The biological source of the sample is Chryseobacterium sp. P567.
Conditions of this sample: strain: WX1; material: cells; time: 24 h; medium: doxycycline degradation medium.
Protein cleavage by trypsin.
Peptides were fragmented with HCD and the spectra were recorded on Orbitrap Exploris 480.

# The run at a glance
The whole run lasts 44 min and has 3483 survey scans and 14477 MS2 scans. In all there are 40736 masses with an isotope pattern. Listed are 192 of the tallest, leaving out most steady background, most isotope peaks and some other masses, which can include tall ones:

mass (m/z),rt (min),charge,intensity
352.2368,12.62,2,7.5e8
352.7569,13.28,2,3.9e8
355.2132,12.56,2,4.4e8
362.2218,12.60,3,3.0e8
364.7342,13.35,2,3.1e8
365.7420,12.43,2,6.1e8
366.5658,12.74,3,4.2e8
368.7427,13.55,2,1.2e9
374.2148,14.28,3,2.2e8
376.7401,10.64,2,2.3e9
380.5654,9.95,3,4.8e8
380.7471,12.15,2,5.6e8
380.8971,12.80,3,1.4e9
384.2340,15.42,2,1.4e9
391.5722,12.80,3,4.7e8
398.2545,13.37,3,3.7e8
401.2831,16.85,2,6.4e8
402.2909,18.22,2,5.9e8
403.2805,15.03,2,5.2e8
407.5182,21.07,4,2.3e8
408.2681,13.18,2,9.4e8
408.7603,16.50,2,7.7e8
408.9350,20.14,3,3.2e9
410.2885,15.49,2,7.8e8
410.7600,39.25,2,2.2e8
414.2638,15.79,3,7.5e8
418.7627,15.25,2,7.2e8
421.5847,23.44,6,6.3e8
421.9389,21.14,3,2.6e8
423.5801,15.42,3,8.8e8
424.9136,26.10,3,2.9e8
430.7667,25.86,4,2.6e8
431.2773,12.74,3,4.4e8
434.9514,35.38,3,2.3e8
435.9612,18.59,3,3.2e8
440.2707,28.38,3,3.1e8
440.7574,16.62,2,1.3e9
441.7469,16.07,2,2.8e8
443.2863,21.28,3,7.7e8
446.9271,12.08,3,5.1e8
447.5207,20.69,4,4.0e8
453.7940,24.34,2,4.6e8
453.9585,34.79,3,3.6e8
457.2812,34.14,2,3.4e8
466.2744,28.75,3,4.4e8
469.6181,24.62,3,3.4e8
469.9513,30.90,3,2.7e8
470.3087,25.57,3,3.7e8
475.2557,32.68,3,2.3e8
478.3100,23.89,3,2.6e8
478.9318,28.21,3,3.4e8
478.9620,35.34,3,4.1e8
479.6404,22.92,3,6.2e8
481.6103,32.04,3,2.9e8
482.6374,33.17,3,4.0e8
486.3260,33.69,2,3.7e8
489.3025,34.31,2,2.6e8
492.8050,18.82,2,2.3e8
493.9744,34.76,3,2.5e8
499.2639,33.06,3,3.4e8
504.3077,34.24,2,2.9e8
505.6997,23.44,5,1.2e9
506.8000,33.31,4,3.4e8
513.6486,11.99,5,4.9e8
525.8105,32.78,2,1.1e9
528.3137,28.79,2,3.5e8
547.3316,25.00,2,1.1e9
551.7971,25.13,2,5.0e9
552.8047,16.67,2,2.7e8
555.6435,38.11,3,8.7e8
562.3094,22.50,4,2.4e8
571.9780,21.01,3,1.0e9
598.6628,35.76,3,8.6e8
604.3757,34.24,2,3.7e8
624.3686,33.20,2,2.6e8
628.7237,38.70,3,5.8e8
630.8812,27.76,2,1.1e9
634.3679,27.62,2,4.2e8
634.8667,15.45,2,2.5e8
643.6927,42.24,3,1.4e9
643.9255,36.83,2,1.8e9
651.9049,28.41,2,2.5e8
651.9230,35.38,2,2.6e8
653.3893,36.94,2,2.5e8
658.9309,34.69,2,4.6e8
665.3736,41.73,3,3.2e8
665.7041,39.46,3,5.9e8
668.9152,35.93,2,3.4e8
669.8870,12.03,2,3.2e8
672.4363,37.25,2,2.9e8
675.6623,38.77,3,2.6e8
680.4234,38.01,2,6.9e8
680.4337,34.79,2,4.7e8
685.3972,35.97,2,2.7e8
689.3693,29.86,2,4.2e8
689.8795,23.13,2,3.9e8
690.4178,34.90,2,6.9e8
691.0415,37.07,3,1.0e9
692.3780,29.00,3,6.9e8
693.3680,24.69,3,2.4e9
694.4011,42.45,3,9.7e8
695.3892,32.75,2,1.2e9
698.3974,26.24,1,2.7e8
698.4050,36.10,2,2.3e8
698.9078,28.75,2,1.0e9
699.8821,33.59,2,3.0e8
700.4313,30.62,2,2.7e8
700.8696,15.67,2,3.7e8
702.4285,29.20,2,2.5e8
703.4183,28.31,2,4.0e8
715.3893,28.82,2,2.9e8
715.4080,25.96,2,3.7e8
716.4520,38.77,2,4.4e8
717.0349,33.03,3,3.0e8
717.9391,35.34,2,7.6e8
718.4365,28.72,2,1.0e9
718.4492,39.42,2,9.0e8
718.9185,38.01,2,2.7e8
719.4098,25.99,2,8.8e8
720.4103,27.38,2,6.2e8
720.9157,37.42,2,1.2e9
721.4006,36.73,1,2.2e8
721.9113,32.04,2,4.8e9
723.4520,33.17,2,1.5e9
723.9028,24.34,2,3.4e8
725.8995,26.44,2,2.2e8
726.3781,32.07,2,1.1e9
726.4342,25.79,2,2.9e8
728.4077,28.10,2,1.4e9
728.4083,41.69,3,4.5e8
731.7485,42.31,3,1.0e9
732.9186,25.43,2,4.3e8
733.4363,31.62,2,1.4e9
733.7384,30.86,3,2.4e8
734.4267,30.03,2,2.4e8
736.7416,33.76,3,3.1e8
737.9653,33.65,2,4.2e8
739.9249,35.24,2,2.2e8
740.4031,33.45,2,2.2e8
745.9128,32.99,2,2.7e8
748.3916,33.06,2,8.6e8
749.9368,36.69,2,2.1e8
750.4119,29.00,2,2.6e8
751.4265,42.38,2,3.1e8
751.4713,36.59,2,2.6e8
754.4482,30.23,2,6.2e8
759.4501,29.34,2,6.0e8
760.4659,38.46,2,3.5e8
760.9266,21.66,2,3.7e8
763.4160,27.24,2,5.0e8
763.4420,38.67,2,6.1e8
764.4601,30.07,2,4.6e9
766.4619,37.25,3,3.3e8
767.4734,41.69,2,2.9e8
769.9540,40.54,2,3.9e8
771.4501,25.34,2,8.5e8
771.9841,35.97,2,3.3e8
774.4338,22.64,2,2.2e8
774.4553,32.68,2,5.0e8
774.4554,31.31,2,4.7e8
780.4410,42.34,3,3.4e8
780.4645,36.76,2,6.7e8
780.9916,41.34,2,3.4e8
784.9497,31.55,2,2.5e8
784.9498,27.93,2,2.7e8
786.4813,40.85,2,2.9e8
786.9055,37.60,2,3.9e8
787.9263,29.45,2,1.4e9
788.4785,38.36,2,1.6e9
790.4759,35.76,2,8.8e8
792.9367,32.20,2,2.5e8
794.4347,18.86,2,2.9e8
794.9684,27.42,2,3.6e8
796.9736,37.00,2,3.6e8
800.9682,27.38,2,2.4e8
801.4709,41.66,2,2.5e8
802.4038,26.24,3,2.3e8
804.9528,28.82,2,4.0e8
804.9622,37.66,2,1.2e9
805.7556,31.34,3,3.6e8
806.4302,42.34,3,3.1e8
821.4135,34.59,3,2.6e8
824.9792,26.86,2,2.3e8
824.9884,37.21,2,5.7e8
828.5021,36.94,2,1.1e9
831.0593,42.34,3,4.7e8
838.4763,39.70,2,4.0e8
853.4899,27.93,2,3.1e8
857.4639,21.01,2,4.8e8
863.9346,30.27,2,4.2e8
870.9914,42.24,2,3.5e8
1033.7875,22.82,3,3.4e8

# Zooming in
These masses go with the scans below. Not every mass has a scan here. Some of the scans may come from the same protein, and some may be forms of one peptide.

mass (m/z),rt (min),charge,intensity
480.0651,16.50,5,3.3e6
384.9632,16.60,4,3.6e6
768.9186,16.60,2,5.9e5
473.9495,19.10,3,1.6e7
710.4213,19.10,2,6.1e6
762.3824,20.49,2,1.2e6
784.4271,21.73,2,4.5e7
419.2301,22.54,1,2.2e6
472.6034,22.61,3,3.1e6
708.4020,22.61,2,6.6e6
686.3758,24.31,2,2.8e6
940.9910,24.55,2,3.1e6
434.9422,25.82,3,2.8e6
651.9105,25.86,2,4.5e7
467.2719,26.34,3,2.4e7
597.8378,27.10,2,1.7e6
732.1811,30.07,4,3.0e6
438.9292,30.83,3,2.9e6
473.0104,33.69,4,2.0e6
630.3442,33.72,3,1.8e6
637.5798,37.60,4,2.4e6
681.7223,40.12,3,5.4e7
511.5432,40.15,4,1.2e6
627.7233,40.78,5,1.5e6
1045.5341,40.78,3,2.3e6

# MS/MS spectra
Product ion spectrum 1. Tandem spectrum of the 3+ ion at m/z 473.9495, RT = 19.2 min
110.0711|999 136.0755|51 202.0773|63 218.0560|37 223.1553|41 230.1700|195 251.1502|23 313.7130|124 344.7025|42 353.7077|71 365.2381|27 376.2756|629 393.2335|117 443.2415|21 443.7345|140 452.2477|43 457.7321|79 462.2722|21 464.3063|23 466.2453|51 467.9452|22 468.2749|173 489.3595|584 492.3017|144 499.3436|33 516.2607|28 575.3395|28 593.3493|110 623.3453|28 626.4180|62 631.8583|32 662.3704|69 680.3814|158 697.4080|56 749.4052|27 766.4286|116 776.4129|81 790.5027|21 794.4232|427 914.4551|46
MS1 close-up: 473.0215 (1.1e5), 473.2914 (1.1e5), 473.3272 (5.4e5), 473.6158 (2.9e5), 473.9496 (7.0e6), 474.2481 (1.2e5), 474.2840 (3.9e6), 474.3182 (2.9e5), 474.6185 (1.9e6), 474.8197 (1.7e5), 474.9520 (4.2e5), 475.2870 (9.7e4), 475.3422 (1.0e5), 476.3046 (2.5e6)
Match: [+229.1629]-YVTSNHLK[+229.1629]
Assignment confidence: 99%
Protein: Large ribosomal subunit assembly factor BipA (typA, A0A411DHI4, Chryseobacterium indologenes)
Peak identities: Imm-H = 110.0711; Imm-Y = 136.0755; int(HL-28) = 223.1553; intact tag = 230.1700; int(HL) = 251.1502; y3^2 = 313.7130; a1 = 365.2381; y1 = 376.2756; b1 = 393.2335; b6-17^2 = 457.7321; a2 = 464.3063; b6^2 = 466.2453; parent-18^3 = 467.9452; parent-17^3 = 468.2749; y2 = 489.3595; b2 = 492.3017; b3-18 = 575.3395; b3 = 593.3493; y3 = 626.4180; b4-18 = 662.3704; b4 = 680.3814; a5 = 766.4286; b5-18 = 776.4129; b5 = 794.4232; b6-17 = 914.4551

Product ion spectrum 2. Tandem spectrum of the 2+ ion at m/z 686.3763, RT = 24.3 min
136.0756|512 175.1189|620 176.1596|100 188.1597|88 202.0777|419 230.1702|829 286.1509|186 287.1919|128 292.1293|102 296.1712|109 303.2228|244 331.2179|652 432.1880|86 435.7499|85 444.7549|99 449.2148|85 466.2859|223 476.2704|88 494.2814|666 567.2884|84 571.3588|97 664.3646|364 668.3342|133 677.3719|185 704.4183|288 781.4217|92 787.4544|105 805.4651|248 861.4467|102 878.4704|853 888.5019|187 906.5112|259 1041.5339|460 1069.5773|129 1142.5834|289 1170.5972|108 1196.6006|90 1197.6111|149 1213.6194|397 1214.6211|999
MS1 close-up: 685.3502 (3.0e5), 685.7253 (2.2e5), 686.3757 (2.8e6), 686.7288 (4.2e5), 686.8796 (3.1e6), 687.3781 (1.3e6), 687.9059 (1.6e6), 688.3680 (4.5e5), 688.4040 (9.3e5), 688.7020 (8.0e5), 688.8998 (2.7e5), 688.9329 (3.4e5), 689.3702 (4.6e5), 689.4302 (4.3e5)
Match: [+229.1629]-TYPLTTYQR
Assignment confidence: 99%
Protein: Uncharacterized protein (EU348_03895, A0A411DJ26, Chryseobacterium indologenes)
Peak identities: Imm-Y = 136.0756; y1 = 175.1189; intact tag = 230.1702; y2-17 = 286.1509; int(YQ) = 292.1293; a1 = 303.2228; b1 = 331.2179; y3-17 = 449.2148; a2 = 466.2859; b2-18 = 476.2704; b2 = 494.2814; y4 = 567.2884; y5 = 668.3342; parent-18^2 = 677.3719; b4 = 704.4183; y6 = 781.4217; b5-18 = 787.4544; b5 = 805.4651; y7-17 = 861.4467; y7 = 878.4704; b6-18 = 888.5019; b6 = 906.5112; y8 = 1041.5339; b7 = 1069.5773

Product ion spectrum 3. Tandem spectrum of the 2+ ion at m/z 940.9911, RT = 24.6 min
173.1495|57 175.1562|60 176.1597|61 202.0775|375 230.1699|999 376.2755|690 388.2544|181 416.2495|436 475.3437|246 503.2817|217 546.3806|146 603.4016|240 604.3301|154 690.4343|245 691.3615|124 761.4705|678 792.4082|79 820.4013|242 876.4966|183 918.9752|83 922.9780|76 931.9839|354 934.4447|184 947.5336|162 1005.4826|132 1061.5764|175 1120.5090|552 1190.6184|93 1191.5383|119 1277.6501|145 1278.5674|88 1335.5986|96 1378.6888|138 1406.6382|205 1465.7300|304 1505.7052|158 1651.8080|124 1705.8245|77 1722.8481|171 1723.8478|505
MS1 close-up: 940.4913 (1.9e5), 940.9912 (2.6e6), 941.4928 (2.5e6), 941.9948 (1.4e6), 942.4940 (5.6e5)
Match: [+229.1629]-WSTSENADASGAVK[+229.1629]
Assignment confidence: 99%
Protein: Uncharacterized protein (EU348_03895, A0A411DJ26, Chryseobacterium indologenes)
Peak identities: intact tag = 230.1699; y1 = 376.2755; a1 = 388.2544; b1 = 416.2495; y2 = 475.3437; b2 = 503.2817; y3 = 546.3806; y4 = 603.4016; b3 = 604.3301; y5 = 690.4343; b4 = 691.3615; y6 = 761.4705; a5 = 792.4082; b5 = 820.4013; y7 = 876.4966; parent-18^2 = 931.9839; b6 = 934.4447; y8 = 947.5336; b7 = 1005.4826; y9 = 1061.5764; b8 = 1120.5090; y10 = 1190.6184; b9 = 1191.5383; y11 = 1277.6501; b10 = 1278.5674; b11 = 1335.5986; y12 = 1378.6888; b12 = 1406.6382; y13 = 1465.7300; b13 = 1505.7052

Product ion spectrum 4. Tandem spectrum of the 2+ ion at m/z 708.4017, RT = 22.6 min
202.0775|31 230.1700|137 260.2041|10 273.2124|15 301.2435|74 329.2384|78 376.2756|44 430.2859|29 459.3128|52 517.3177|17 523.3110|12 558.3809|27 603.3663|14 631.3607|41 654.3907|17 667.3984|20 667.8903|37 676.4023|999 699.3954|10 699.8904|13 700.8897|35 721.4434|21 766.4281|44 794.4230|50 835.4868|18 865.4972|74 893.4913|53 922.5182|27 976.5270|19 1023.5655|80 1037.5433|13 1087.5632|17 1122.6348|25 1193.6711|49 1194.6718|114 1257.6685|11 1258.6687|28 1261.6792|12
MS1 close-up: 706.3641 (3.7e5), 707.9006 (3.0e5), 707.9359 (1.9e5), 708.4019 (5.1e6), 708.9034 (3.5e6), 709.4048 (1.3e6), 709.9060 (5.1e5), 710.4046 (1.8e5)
Match: [+229.1629]-VTSNYVM[+15.9949]K[+229.1629]
Assignment confidence: 99%
Protein: Uncharacterized protein (EU348_03895, A0A411DJ26, Chryseobacterium indologenes)
Peak identities: intact tag = 230.1700; a1 = 301.2435; b1 = 329.2384; y1 = 376.2756; b2 = 430.2859; y2-64 = 459.3128; b3 = 517.3177; y2 = 523.3110; y3-64 = 558.3809; a4 = 603.3663; b4 = 631.3607; parent-64^2 = 676.4023; parent-18^2 = 699.3954; parent-17^2 = 699.8904; y4-64 = 721.4434; a5 = 766.4281; b5 = 794.4230; y5-64 = 835.4868; a6 = 865.4972; b6 = 893.4913; y6-64 = 922.5182; b7-64 = 976.5270; y7-64 = 1023.5655; y7 = 1087.5632

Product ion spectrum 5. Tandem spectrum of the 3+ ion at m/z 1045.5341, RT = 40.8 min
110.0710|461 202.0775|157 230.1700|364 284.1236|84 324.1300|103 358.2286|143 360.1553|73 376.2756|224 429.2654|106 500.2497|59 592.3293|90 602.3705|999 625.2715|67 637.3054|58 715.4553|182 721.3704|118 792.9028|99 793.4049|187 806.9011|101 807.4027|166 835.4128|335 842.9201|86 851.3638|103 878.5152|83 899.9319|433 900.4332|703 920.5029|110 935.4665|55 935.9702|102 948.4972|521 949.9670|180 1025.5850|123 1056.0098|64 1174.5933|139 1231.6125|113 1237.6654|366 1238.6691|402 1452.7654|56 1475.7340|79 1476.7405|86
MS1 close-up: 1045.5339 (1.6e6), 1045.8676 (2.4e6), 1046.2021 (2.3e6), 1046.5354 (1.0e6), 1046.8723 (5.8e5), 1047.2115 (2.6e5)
Match: [+229.1629]-QAYENLPEGPFHADVPDFYLPEK[+229.1629]
Assignment confidence: 99%
Protein: NADH-quinone oxidoreductase subunit D (nuoD, A0A1N7NZT7, Chryseobacterium gambrini)
Peak identities: Imm-H = 110.0710; intact tag = 230.1700; int(PEG) = 284.1236; int(HAD) = 324.1300; b1 = 358.2286; int(PDF) = 360.1553; y1 = 376.2756; b2 = 429.2654; b3 = 592.3293; y3 = 602.3705; y4 = 715.4553; b4 = 721.3704; b12^2 = 806.9011; b12^2 M+1 = 807.4027; b5 = 835.4128; y5 = 878.5152; b14^2 = 899.9319; b14^2 M+1 = 900.4332; a6 = 920.5029; b6 = 948.4972; y6 = 1025.5850; b8 = 1174.5933; b9 = 1231.6125; y8 = 1237.6654; y8 M+1 = 1238.6691; b11 = 1475.7340; b11 M+1 = 1476.7405

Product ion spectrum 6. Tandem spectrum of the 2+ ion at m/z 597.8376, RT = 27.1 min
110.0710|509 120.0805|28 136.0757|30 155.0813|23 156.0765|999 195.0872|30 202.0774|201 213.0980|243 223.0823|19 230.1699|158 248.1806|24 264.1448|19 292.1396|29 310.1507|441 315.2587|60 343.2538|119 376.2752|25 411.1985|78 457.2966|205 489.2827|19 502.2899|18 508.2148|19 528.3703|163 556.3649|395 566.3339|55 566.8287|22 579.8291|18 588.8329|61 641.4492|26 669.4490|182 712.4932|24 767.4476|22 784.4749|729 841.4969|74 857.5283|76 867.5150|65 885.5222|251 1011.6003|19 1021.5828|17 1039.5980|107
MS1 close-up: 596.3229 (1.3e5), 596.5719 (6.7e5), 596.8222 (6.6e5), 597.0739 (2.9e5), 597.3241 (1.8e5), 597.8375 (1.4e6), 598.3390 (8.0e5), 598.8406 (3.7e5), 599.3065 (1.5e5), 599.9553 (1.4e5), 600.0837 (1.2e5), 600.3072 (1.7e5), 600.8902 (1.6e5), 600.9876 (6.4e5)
Match: [+229.1629]-INVIDTPGH
Assignment confidence: 99%
Protein: Large ribosomal subunit assembly factor BipA (typA, A0A411DHI4, Chryseobacterium indologenes)
Peak identities: Imm-H = 110.0710; int(PG) = 155.0813; y1 = 156.0765; y2-18 = 195.0872; y2 = 213.0980; intact tag = 230.1699; y3-18 = 292.1396; y3 = 310.1507; a1 = 315.2587; b1 = 343.2538; y4 = 411.1985; b2 = 457.2966; y5-18 = 508.2148; a3 = 528.3703; b3 = 556.3649; parent-18^2 = 588.8329; a4 = 641.4492; b4 = 669.4490; b5-17 = 767.4476; b5 = 784.4749; a6 = 857.5283; b6-18 = 867.5150; b6 = 885.5222; a8 = 1011.6003; b8-18 = 1021.5828; b8 = 1039.5980

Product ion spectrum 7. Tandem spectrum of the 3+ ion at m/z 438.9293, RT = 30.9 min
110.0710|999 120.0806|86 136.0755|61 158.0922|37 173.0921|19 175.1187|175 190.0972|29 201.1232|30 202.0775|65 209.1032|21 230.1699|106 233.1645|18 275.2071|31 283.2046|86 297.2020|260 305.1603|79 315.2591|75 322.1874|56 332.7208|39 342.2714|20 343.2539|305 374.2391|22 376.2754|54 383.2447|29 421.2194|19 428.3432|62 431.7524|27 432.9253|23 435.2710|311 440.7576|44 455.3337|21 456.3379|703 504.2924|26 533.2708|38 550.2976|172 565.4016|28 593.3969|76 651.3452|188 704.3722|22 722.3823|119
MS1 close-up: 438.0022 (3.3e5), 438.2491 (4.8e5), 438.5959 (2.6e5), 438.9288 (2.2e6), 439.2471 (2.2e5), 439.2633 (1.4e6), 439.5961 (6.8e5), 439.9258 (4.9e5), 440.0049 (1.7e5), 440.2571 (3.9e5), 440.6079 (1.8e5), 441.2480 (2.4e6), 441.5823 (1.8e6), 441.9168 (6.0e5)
Match: [+229.1629]-IIHATN[+0.9840]IFR
Assignment confidence: 99%
Protein: Large ribosomal subunit assembly factor BipA (typA, A0A411DHI4, Chryseobacterium indologenes)
Peak identities: Imm-H = 110.0710; Imm-F = 120.0806; y1-17 = 158.0922; int(AT) = 173.0921; y1 = 175.1187; int(HA) = 209.1032; intact tag = 230.1699; b3^2 = 297.2020; y2-17 = 305.1603; a1 = 315.2591; y2 = 322.1874; b4^2 = 332.7208; b1 = 343.2539; b5-18^2 = 374.2391; b5^2 = 383.2447; y7-18^2 = 421.2194; a2 = 428.3432; b6-18^2 = 431.7524; parent-18^3 = 432.9253; y3 = 435.2710; b6^2 = 440.7576; b2 = 456.3379; y4-17 = 533.2708; y4 = 550.2976; a3 = 565.4016; b3 = 593.3969; y5 = 651.3452; y6-18 = 704.3722; y6 = 722.3823

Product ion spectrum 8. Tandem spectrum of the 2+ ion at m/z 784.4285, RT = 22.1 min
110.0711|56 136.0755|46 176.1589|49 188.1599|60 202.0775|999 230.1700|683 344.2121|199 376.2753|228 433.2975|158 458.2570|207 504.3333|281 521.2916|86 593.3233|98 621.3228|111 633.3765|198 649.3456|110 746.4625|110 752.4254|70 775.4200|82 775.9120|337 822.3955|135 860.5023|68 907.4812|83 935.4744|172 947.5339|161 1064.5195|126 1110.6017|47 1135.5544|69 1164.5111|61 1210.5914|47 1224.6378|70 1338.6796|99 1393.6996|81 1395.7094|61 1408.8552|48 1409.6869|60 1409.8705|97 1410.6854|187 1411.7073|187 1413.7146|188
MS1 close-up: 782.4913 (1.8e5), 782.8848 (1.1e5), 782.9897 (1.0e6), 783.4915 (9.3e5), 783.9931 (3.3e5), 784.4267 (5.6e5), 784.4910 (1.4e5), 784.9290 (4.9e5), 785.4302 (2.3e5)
Match: [+229.1629]-NNYSNLEAGK[+229.1629]
Assignment confidence: 99%
Protein: Uncharacterized protein (EG352_16440, A0A1Z3W6Y2, Chryseobacterium indologenes)
Peak identities: Imm-Y = 136.0755; intact tag = 230.1700; b1 = 344.2121; y1 = 376.2753; y2 = 433.2975; b2 = 458.2570; y3 = 504.3333; a3 = 593.3233; b3 = 621.3228; y4 = 633.3765; y5 = 746.4625; parent-18^2 = 775.4200; parent-17^2 = 775.9120; b5 = 822.3955; y6 = 860.5023; a6 = 907.4812; b6 = 935.4744; y7 = 947.5339; b7 = 1064.5195; y8 = 1110.6017; b8 = 1135.5544; y9 = 1224.6378

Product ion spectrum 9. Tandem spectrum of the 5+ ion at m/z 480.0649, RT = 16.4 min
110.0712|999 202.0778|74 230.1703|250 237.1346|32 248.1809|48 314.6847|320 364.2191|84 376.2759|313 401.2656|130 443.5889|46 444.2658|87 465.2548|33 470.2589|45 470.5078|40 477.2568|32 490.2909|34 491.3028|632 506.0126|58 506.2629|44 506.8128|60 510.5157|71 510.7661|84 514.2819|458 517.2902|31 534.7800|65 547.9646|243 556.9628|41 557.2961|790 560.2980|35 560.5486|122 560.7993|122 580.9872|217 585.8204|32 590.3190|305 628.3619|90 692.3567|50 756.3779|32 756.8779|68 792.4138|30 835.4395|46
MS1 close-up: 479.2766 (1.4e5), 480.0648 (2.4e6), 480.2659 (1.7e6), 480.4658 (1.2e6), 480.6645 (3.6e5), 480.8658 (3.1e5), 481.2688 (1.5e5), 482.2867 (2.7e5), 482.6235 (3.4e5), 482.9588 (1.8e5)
Match: [+229.1629]-VDK[+229.1629]PNC[+57.0215]RPDEVHDK[+229.1629]
Assignment confidence: 99%
Protein: Large ribosomal subunit assembly factor BipA (typA, A0A411DHI4, Chryseobacterium indologenes)
Peak identities: Imm-H = 110.0712; intact tag = 230.1703; int(VH) = 237.1346; y3^2 = 314.6847; y4^2 = 364.2191; y1 = 376.2759; b3^2 = 401.2656; b7^3 = 443.5889; b2 = 444.2658; y2 = 491.3028; b5^2 = 506.8128; b9^3 = 514.2819; y7^2 = 534.7800; b10^3 = 557.2961; b11^3 = 590.3190; y3 = 628.3619; b10^2 = 835.4395

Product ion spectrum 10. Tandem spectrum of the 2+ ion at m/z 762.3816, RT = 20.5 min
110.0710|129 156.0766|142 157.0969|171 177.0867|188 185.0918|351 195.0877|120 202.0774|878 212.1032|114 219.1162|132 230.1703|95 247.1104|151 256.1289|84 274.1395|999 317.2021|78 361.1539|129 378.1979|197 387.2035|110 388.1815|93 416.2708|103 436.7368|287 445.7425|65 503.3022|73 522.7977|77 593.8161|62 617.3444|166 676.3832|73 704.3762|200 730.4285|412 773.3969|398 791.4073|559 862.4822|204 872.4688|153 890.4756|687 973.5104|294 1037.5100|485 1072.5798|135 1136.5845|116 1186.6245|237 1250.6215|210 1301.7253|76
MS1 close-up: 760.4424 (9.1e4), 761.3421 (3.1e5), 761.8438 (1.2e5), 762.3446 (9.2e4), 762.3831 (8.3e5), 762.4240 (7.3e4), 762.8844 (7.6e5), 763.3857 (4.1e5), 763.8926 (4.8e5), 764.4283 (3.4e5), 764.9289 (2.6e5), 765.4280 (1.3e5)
Match: [+229.1629]-SVSNSSVM[+15.9949]VNPSA
Assignment confidence: 99%
Protein: Uncharacterized protein (EU348_03895, A0A411DJ26, Chryseobacterium indologenes)
Peak identities: int(PS-28) = 157.0969; y2 = 177.0867; int(PS) = 185.0918; int(NP) = 212.1032; int(VM[+15.9949]-28) = 219.1162; intact tag = 230.1703; int(VM[+15.9949]) = 247.1104; y3-18 = 256.1289; y3 = 274.1395; b1 = 317.2021; int(M[+15.9949]VN) = 361.1539; y4 = 388.1815; b2 = 416.2708; b3 = 503.3022; b4 = 617.3444; a5 = 676.3832; b5 = 704.3762; b6-18 = 773.3969; b6 = 791.4073; a7 = 862.4822; b7-18 = 872.4688; b7 = 890.4756; b8-64 = 973.5104; b8 = 1037.5100; b9-64 = 1072.5798; b9 = 1136.5845; b10-64 = 1186.6245; b10 = 1250.6215

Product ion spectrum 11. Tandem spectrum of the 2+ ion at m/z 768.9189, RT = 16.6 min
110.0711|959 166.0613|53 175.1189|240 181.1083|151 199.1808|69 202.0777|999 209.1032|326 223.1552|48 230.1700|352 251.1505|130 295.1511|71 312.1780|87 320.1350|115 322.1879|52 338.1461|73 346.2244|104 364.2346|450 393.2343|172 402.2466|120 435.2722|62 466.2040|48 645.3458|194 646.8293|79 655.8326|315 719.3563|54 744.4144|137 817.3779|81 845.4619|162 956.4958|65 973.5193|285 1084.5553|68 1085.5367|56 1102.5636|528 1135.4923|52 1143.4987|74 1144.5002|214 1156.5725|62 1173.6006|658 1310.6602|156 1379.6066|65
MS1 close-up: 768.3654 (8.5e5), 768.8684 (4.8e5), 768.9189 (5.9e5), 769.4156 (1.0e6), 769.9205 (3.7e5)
Match: ILHAEQTVGYIHR
Assignment confidence: 99%
Protein: NADH-quinone oxidoreductase subunit D (nuoD, A0A1N7NZT7, Chryseobacterium gambrini)
Peak identities: Imm-H = 110.0711; y1 = 175.1189; int(HA-28) = 181.1083; a2 = 199.1808; int(HA) = 209.1032; int(LH-28) = 223.1552; int(LH) = 251.1505; y2-17 = 295.1511; y2 = 312.1780; int(HAE-18) = 320.1350; int(LHA) = 322.1879; int(HAE) = 338.1461; b3-18 = 346.2244; b3 = 364.2346; b4 = 435.2722; int(HAEQ) = 466.2040; y5 = 645.3458; y11-18^2 = 646.8293; y11^2 = 655.8326; y6 = 744.4144; y7 = 845.4619; y8-17 = 956.4958; y8 = 973.5193; y9-18 = 1084.5553; y9-17 = 1085.5367; y9 = 1102.5636; y10-17 = 1156.5725; y10 = 1173.6006; y11 = 1310.6602

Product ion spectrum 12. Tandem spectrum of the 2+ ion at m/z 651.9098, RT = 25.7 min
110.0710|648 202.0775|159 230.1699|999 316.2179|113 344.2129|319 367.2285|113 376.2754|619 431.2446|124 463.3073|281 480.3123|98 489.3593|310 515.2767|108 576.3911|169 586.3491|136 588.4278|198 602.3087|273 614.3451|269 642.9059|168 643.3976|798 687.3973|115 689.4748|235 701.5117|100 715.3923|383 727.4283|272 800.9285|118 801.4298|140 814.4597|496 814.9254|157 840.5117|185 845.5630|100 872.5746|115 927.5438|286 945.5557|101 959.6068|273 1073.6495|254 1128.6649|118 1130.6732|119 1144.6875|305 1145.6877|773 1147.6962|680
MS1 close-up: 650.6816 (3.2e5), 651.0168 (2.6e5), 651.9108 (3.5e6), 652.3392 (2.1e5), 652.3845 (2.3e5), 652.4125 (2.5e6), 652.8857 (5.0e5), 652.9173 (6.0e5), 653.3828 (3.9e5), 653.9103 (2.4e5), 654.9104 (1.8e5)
Match: [+229.1629]-NNGVLISK[+229.1629]
Assignment confidence: 99%
Protein: Large ribosomal subunit assembly factor BipA (typA, A0A411DHI4, Chryseobacterium indologenes)
Peak identities: intact tag = 230.1699; a1 = 316.2179; b1 = 344.2129; y1 = 376.2754; y2 = 463.3073; y7^2 = 480.3123; b3 = 515.2767; y3 = 576.3911; a4 = 586.3491; b4 = 614.3451; parent-18^2 = 642.9059; parent-17^2 = 643.3976; y4 = 689.4748; b5 = 727.4283; b6 = 840.5117; y6 = 845.5630; b7 = 927.5438; y7 = 959.6068

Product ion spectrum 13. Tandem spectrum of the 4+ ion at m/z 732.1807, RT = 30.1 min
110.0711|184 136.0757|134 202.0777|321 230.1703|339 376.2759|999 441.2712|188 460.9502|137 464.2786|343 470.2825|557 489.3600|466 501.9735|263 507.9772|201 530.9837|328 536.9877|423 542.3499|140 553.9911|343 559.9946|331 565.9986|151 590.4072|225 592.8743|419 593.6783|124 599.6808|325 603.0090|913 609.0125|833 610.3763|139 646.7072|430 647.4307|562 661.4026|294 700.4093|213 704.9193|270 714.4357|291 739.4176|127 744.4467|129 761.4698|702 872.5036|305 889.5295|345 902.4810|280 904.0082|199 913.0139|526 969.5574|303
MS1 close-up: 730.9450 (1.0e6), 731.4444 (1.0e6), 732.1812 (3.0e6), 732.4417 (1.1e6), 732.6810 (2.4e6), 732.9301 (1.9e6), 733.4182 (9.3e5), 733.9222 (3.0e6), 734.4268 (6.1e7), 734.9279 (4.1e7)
Match: [+229.1629]-K[+229.1629]TQGPITHSLSSELVQNGTIK[+229.1629]
Assignment confidence: 99%
Protein: Uncharacterized protein (EU348_03895, A0A411DJ26, Chryseobacterium indologenes)
Peak identities: Imm-H = 110.0711; intact tag = 230.1703; y1 = 376.2759; b8^3 = 441.2712; b9^3 = 470.2825; y2 = 489.3600; b10^3 = 507.9772; b11^3 = 536.9877; b6^2 = 542.3499; b12^3 = 565.9986; y3 = 590.4072; b7^2 = 592.8743; b13^3 = 609.0125; b14^3 = 646.7072; y4 = 647.4307; b8^2 = 661.4026; b9^2 = 704.9193; y5-17 = 744.4467; y5 = 761.4698; y6-17 = 872.5036; y6 = 889.5295; b13-18^2 = 904.0082; b13^2 = 913.0139; b14^2 = 969.5574

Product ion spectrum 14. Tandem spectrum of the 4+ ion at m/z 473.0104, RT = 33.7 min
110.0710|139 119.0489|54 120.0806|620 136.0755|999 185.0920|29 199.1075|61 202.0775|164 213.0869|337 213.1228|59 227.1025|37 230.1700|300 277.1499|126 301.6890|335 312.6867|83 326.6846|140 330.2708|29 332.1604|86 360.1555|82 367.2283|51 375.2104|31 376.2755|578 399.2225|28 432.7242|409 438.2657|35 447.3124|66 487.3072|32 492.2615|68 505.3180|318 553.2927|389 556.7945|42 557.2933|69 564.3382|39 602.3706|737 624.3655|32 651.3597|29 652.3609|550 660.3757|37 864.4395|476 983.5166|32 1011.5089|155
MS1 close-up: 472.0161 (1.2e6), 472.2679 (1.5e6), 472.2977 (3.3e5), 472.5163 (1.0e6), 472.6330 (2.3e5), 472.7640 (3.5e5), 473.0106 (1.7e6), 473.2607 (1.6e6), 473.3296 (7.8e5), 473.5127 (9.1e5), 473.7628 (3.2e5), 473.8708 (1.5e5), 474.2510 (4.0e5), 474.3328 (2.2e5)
Compared with scan 5, the neutral mass is about 1245.57 Da lighter. The peaks in common include scan 5's y1 and y3. Shifted by that mass, divided by the ion's charge: scan 5's b14^2 to 277.1499 (b3^2 here).
Match: [+229.1629]-HADVPDFYLPEK[+229.1629]
Assignment confidence: 99%
Protein: NADH-quinone oxidoreductase subunit D (nuoD, A0A1N7NZT7, Chryseobacterium gambrini)
Peak identities: Imm-H = 110.0710; Imm-F = 120.0806; Imm-Y = 136.0755; int(PD-28) = 185.0920; int(PE-28) = 199.1075; int(PD) = 213.0869; int(PE) = 227.1025; intact tag = 230.1700; b3^2 = 277.1499; y3^2 = 301.6890; b4^2 = 326.6846; int(PDF) = 360.1555; b1 = 367.2283; b5^2 = 375.2104; y1 = 376.2755; b6^2 = 432.7242; b2 = 438.2657; y2-18 = 487.3072; y2 = 505.3180; b3 = 553.2927; y3 = 602.3706; a4 = 624.3655; b4 = 652.3609; b6 = 864.4395; a7 = 983.5166; b7 = 1011.5089

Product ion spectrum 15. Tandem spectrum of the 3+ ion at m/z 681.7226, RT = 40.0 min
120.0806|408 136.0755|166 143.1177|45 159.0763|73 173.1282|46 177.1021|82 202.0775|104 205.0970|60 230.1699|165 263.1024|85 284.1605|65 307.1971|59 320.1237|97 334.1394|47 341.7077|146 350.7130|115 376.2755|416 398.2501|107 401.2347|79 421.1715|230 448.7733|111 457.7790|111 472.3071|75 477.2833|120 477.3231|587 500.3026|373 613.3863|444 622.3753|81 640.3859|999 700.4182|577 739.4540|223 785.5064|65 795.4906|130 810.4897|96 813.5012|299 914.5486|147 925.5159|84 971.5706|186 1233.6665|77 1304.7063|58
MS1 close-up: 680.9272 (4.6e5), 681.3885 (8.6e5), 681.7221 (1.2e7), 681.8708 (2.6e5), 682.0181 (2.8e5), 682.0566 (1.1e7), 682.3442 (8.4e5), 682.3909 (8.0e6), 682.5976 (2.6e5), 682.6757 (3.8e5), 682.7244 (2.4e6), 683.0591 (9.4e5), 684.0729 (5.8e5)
Match: [+229.1629]-GNVISITGFDAVYTK[+229.1629]
Assignment confidence: 99%
Protein: Uncharacterized protein (EU348_03895, A0A411DJ26, Chryseobacterium indologenes)
Peak identities: Imm-F = 120.0806; Imm-Y = 136.0755; int(TG) = 159.0763; int(GF-28) = 177.1021; int(GF) = 205.0970; intact tag = 230.1699; int(FD) = 263.1024; int(GFD) = 320.1237; int(FDA) = 334.1394; y1 = 376.2755; b2 = 401.2347; int(TGFD) = 421.1715; a3 = 472.3071; y2 = 477.3231; b3 = 500.3026; b4 = 613.3863; y3-18 = 622.3753; y3 = 640.3859; b5 = 700.4182; y4 = 739.4540; a6 = 785.5064; b6-18 = 795.4906; y5 = 810.4897; b6 = 813.5012; b7 = 914.5486; y6 = 925.5159; b8 = 971.5706; b10 = 1233.6665; b11 = 1304.7063

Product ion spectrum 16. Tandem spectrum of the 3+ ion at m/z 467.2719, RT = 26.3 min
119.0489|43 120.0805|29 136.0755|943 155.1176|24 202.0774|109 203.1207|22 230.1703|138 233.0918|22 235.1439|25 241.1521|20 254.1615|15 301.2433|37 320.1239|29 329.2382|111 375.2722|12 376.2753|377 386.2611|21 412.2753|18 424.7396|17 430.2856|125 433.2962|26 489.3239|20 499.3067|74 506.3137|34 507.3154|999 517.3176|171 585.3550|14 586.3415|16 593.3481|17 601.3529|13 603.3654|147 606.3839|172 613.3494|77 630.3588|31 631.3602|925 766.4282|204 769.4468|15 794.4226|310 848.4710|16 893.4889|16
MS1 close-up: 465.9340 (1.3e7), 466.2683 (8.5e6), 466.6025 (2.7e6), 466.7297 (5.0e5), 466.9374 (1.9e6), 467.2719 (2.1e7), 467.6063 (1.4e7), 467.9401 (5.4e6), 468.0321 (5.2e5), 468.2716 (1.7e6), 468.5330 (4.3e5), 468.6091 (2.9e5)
Relative to scan 4, this peptide measures about 15.99 Da lighter. Recurring here: that scan's b1, b2, b3, b4, b5, b6 and y1. Shifted by that mass: that scan's y2 to 507.3154.
Match: [+229.1629]-VTSNYVMK[+229.1629]
Assignment confidence: 99%
Protein: Uncharacterized protein (EU348_03895, A0A411DJ26, Chryseobacterium indologenes)
Peak identities: Imm-Y = 136.0755; intact tag = 230.1703; y2^2 = 254.1615; a1 = 301.2433; b1 = 329.2382; y1 = 376.2753; b2-18 = 412.2753; b2 = 430.2856; a3 = 489.3239; b3-18 = 499.3067; y2 = 507.3154; b3 = 517.3176; a4 = 603.3654; y3 = 606.3839; b4-18 = 613.3494; b4 = 631.3602; a5 = 766.4282; y4 = 769.4468; b5 = 794.4226; b6 = 893.4889

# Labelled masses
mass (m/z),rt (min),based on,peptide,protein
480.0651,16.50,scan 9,[+229.1629]-VDK[+229.1629]PNC[+57.0215]RPDEVHDK[+229.1629],typA
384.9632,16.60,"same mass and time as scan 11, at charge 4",ILHAEQTVGYIHR,nuoD
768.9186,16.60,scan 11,ILHAEQTVGYIHR,nuoD
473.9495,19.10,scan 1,[+229.1629]-YVTSNHLK[+229.1629],typA
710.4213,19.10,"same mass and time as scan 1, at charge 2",[+229.1629]-YVTSNHLK[+229.1629],typA
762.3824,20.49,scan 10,[+229.1629]-SVSNSSVM[+15.9949]VNPSA,Uncharacterized protein (A0A411DJ26)
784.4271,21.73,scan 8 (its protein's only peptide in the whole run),[+229.1629]-NNYSNLEAGK[+229.1629],Uncharacterized protein (A0A1Z3W6Y2) (rests on one peptide)
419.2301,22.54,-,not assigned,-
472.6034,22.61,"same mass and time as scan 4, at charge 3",[+229.1629]-VTSNYVM[+15.9949]K[+229.1629],Uncharacterized protein (A0A411DJ26)
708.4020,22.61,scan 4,[+229.1629]-VTSNYVM[+15.9949]K[+229.1629],Uncharacterized protein (A0A411DJ26)
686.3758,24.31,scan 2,[+229.1629]-TYPLTTYQR,Uncharacterized protein (A0A411DJ26)
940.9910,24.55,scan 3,[+229.1629]-WSTSENADASGAVK[+229.1629],Uncharacterized protein (A0A411DJ26)
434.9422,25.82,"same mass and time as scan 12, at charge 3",[+229.1629]-NNGVLISK[+229.1629],typA
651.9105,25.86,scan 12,[+229.1629]-NNGVLISK[+229.1629],typA
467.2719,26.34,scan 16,[+229.1629]-VTSNYVMK[+229.1629],Uncharacterized protein (A0A411DJ26)
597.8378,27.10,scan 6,[+229.1629]-INVIDTPGH,typA
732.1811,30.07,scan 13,[+229.1629]-K[+229.1629]TQGPITHSLSSELVQNGTIK[+229.1629],Uncharacterized protein (A0A411DJ26)
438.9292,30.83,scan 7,[+229.1629]-IIHATN[+0.9840]IFR,typA
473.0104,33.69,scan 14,[+229.1629]-HADVPDFYLPEK[+229.1629],nuoD
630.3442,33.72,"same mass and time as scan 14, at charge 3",[+229.1629]-HADVPDFYLPEK[+229.1629],nuoD
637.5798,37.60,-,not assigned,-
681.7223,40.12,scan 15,[+229.1629]-GNVISITGFDAVYTK[+229.1629],Uncharacterized protein (A0A411DJ26)
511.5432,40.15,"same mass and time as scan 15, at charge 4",[+229.1629]-GNVISITGFDAVYTK[+229.1629],Uncharacterized protein (A0A411DJ26)
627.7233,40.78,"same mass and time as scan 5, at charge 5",[+229.1629]-QAYENLPEGPFHADVPDFYLPEK[+229.1629],nuoD
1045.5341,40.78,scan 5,[+229.1629]-QAYENLPEGPFHADVPDFYLPEK[+229.1629],nuoD

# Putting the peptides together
- Scans 1, 6, 7, 9 and 12: 5 peptides of Large ribosomal subunit assembly factor BipA (typA, A0A411DHI4, Chryseobacterium indologenes). These scans cover residues 24-32, 69-77, 129-142, 322-329 and 479-486 of its 601 residues.
- Scans 2, 3, 4, 10, 13, 15 and 16: 6 peptides of Uncharacterized protein (EU348_03895, A0A411DJ26, Chryseobacterium indologenes). These scans cover residues 72-80, 172-186, 239-260, 282-302 and 336-348 of its 349 residues.
- Scans 5, 11 and 14: 3 peptides of NADH-quinone oxidoreductase subunit D (nuoD, A0A1N7NZT7, Chryseobacterium gambrini). These scans cover residues 50-62 and 290-312 of its 407 residues.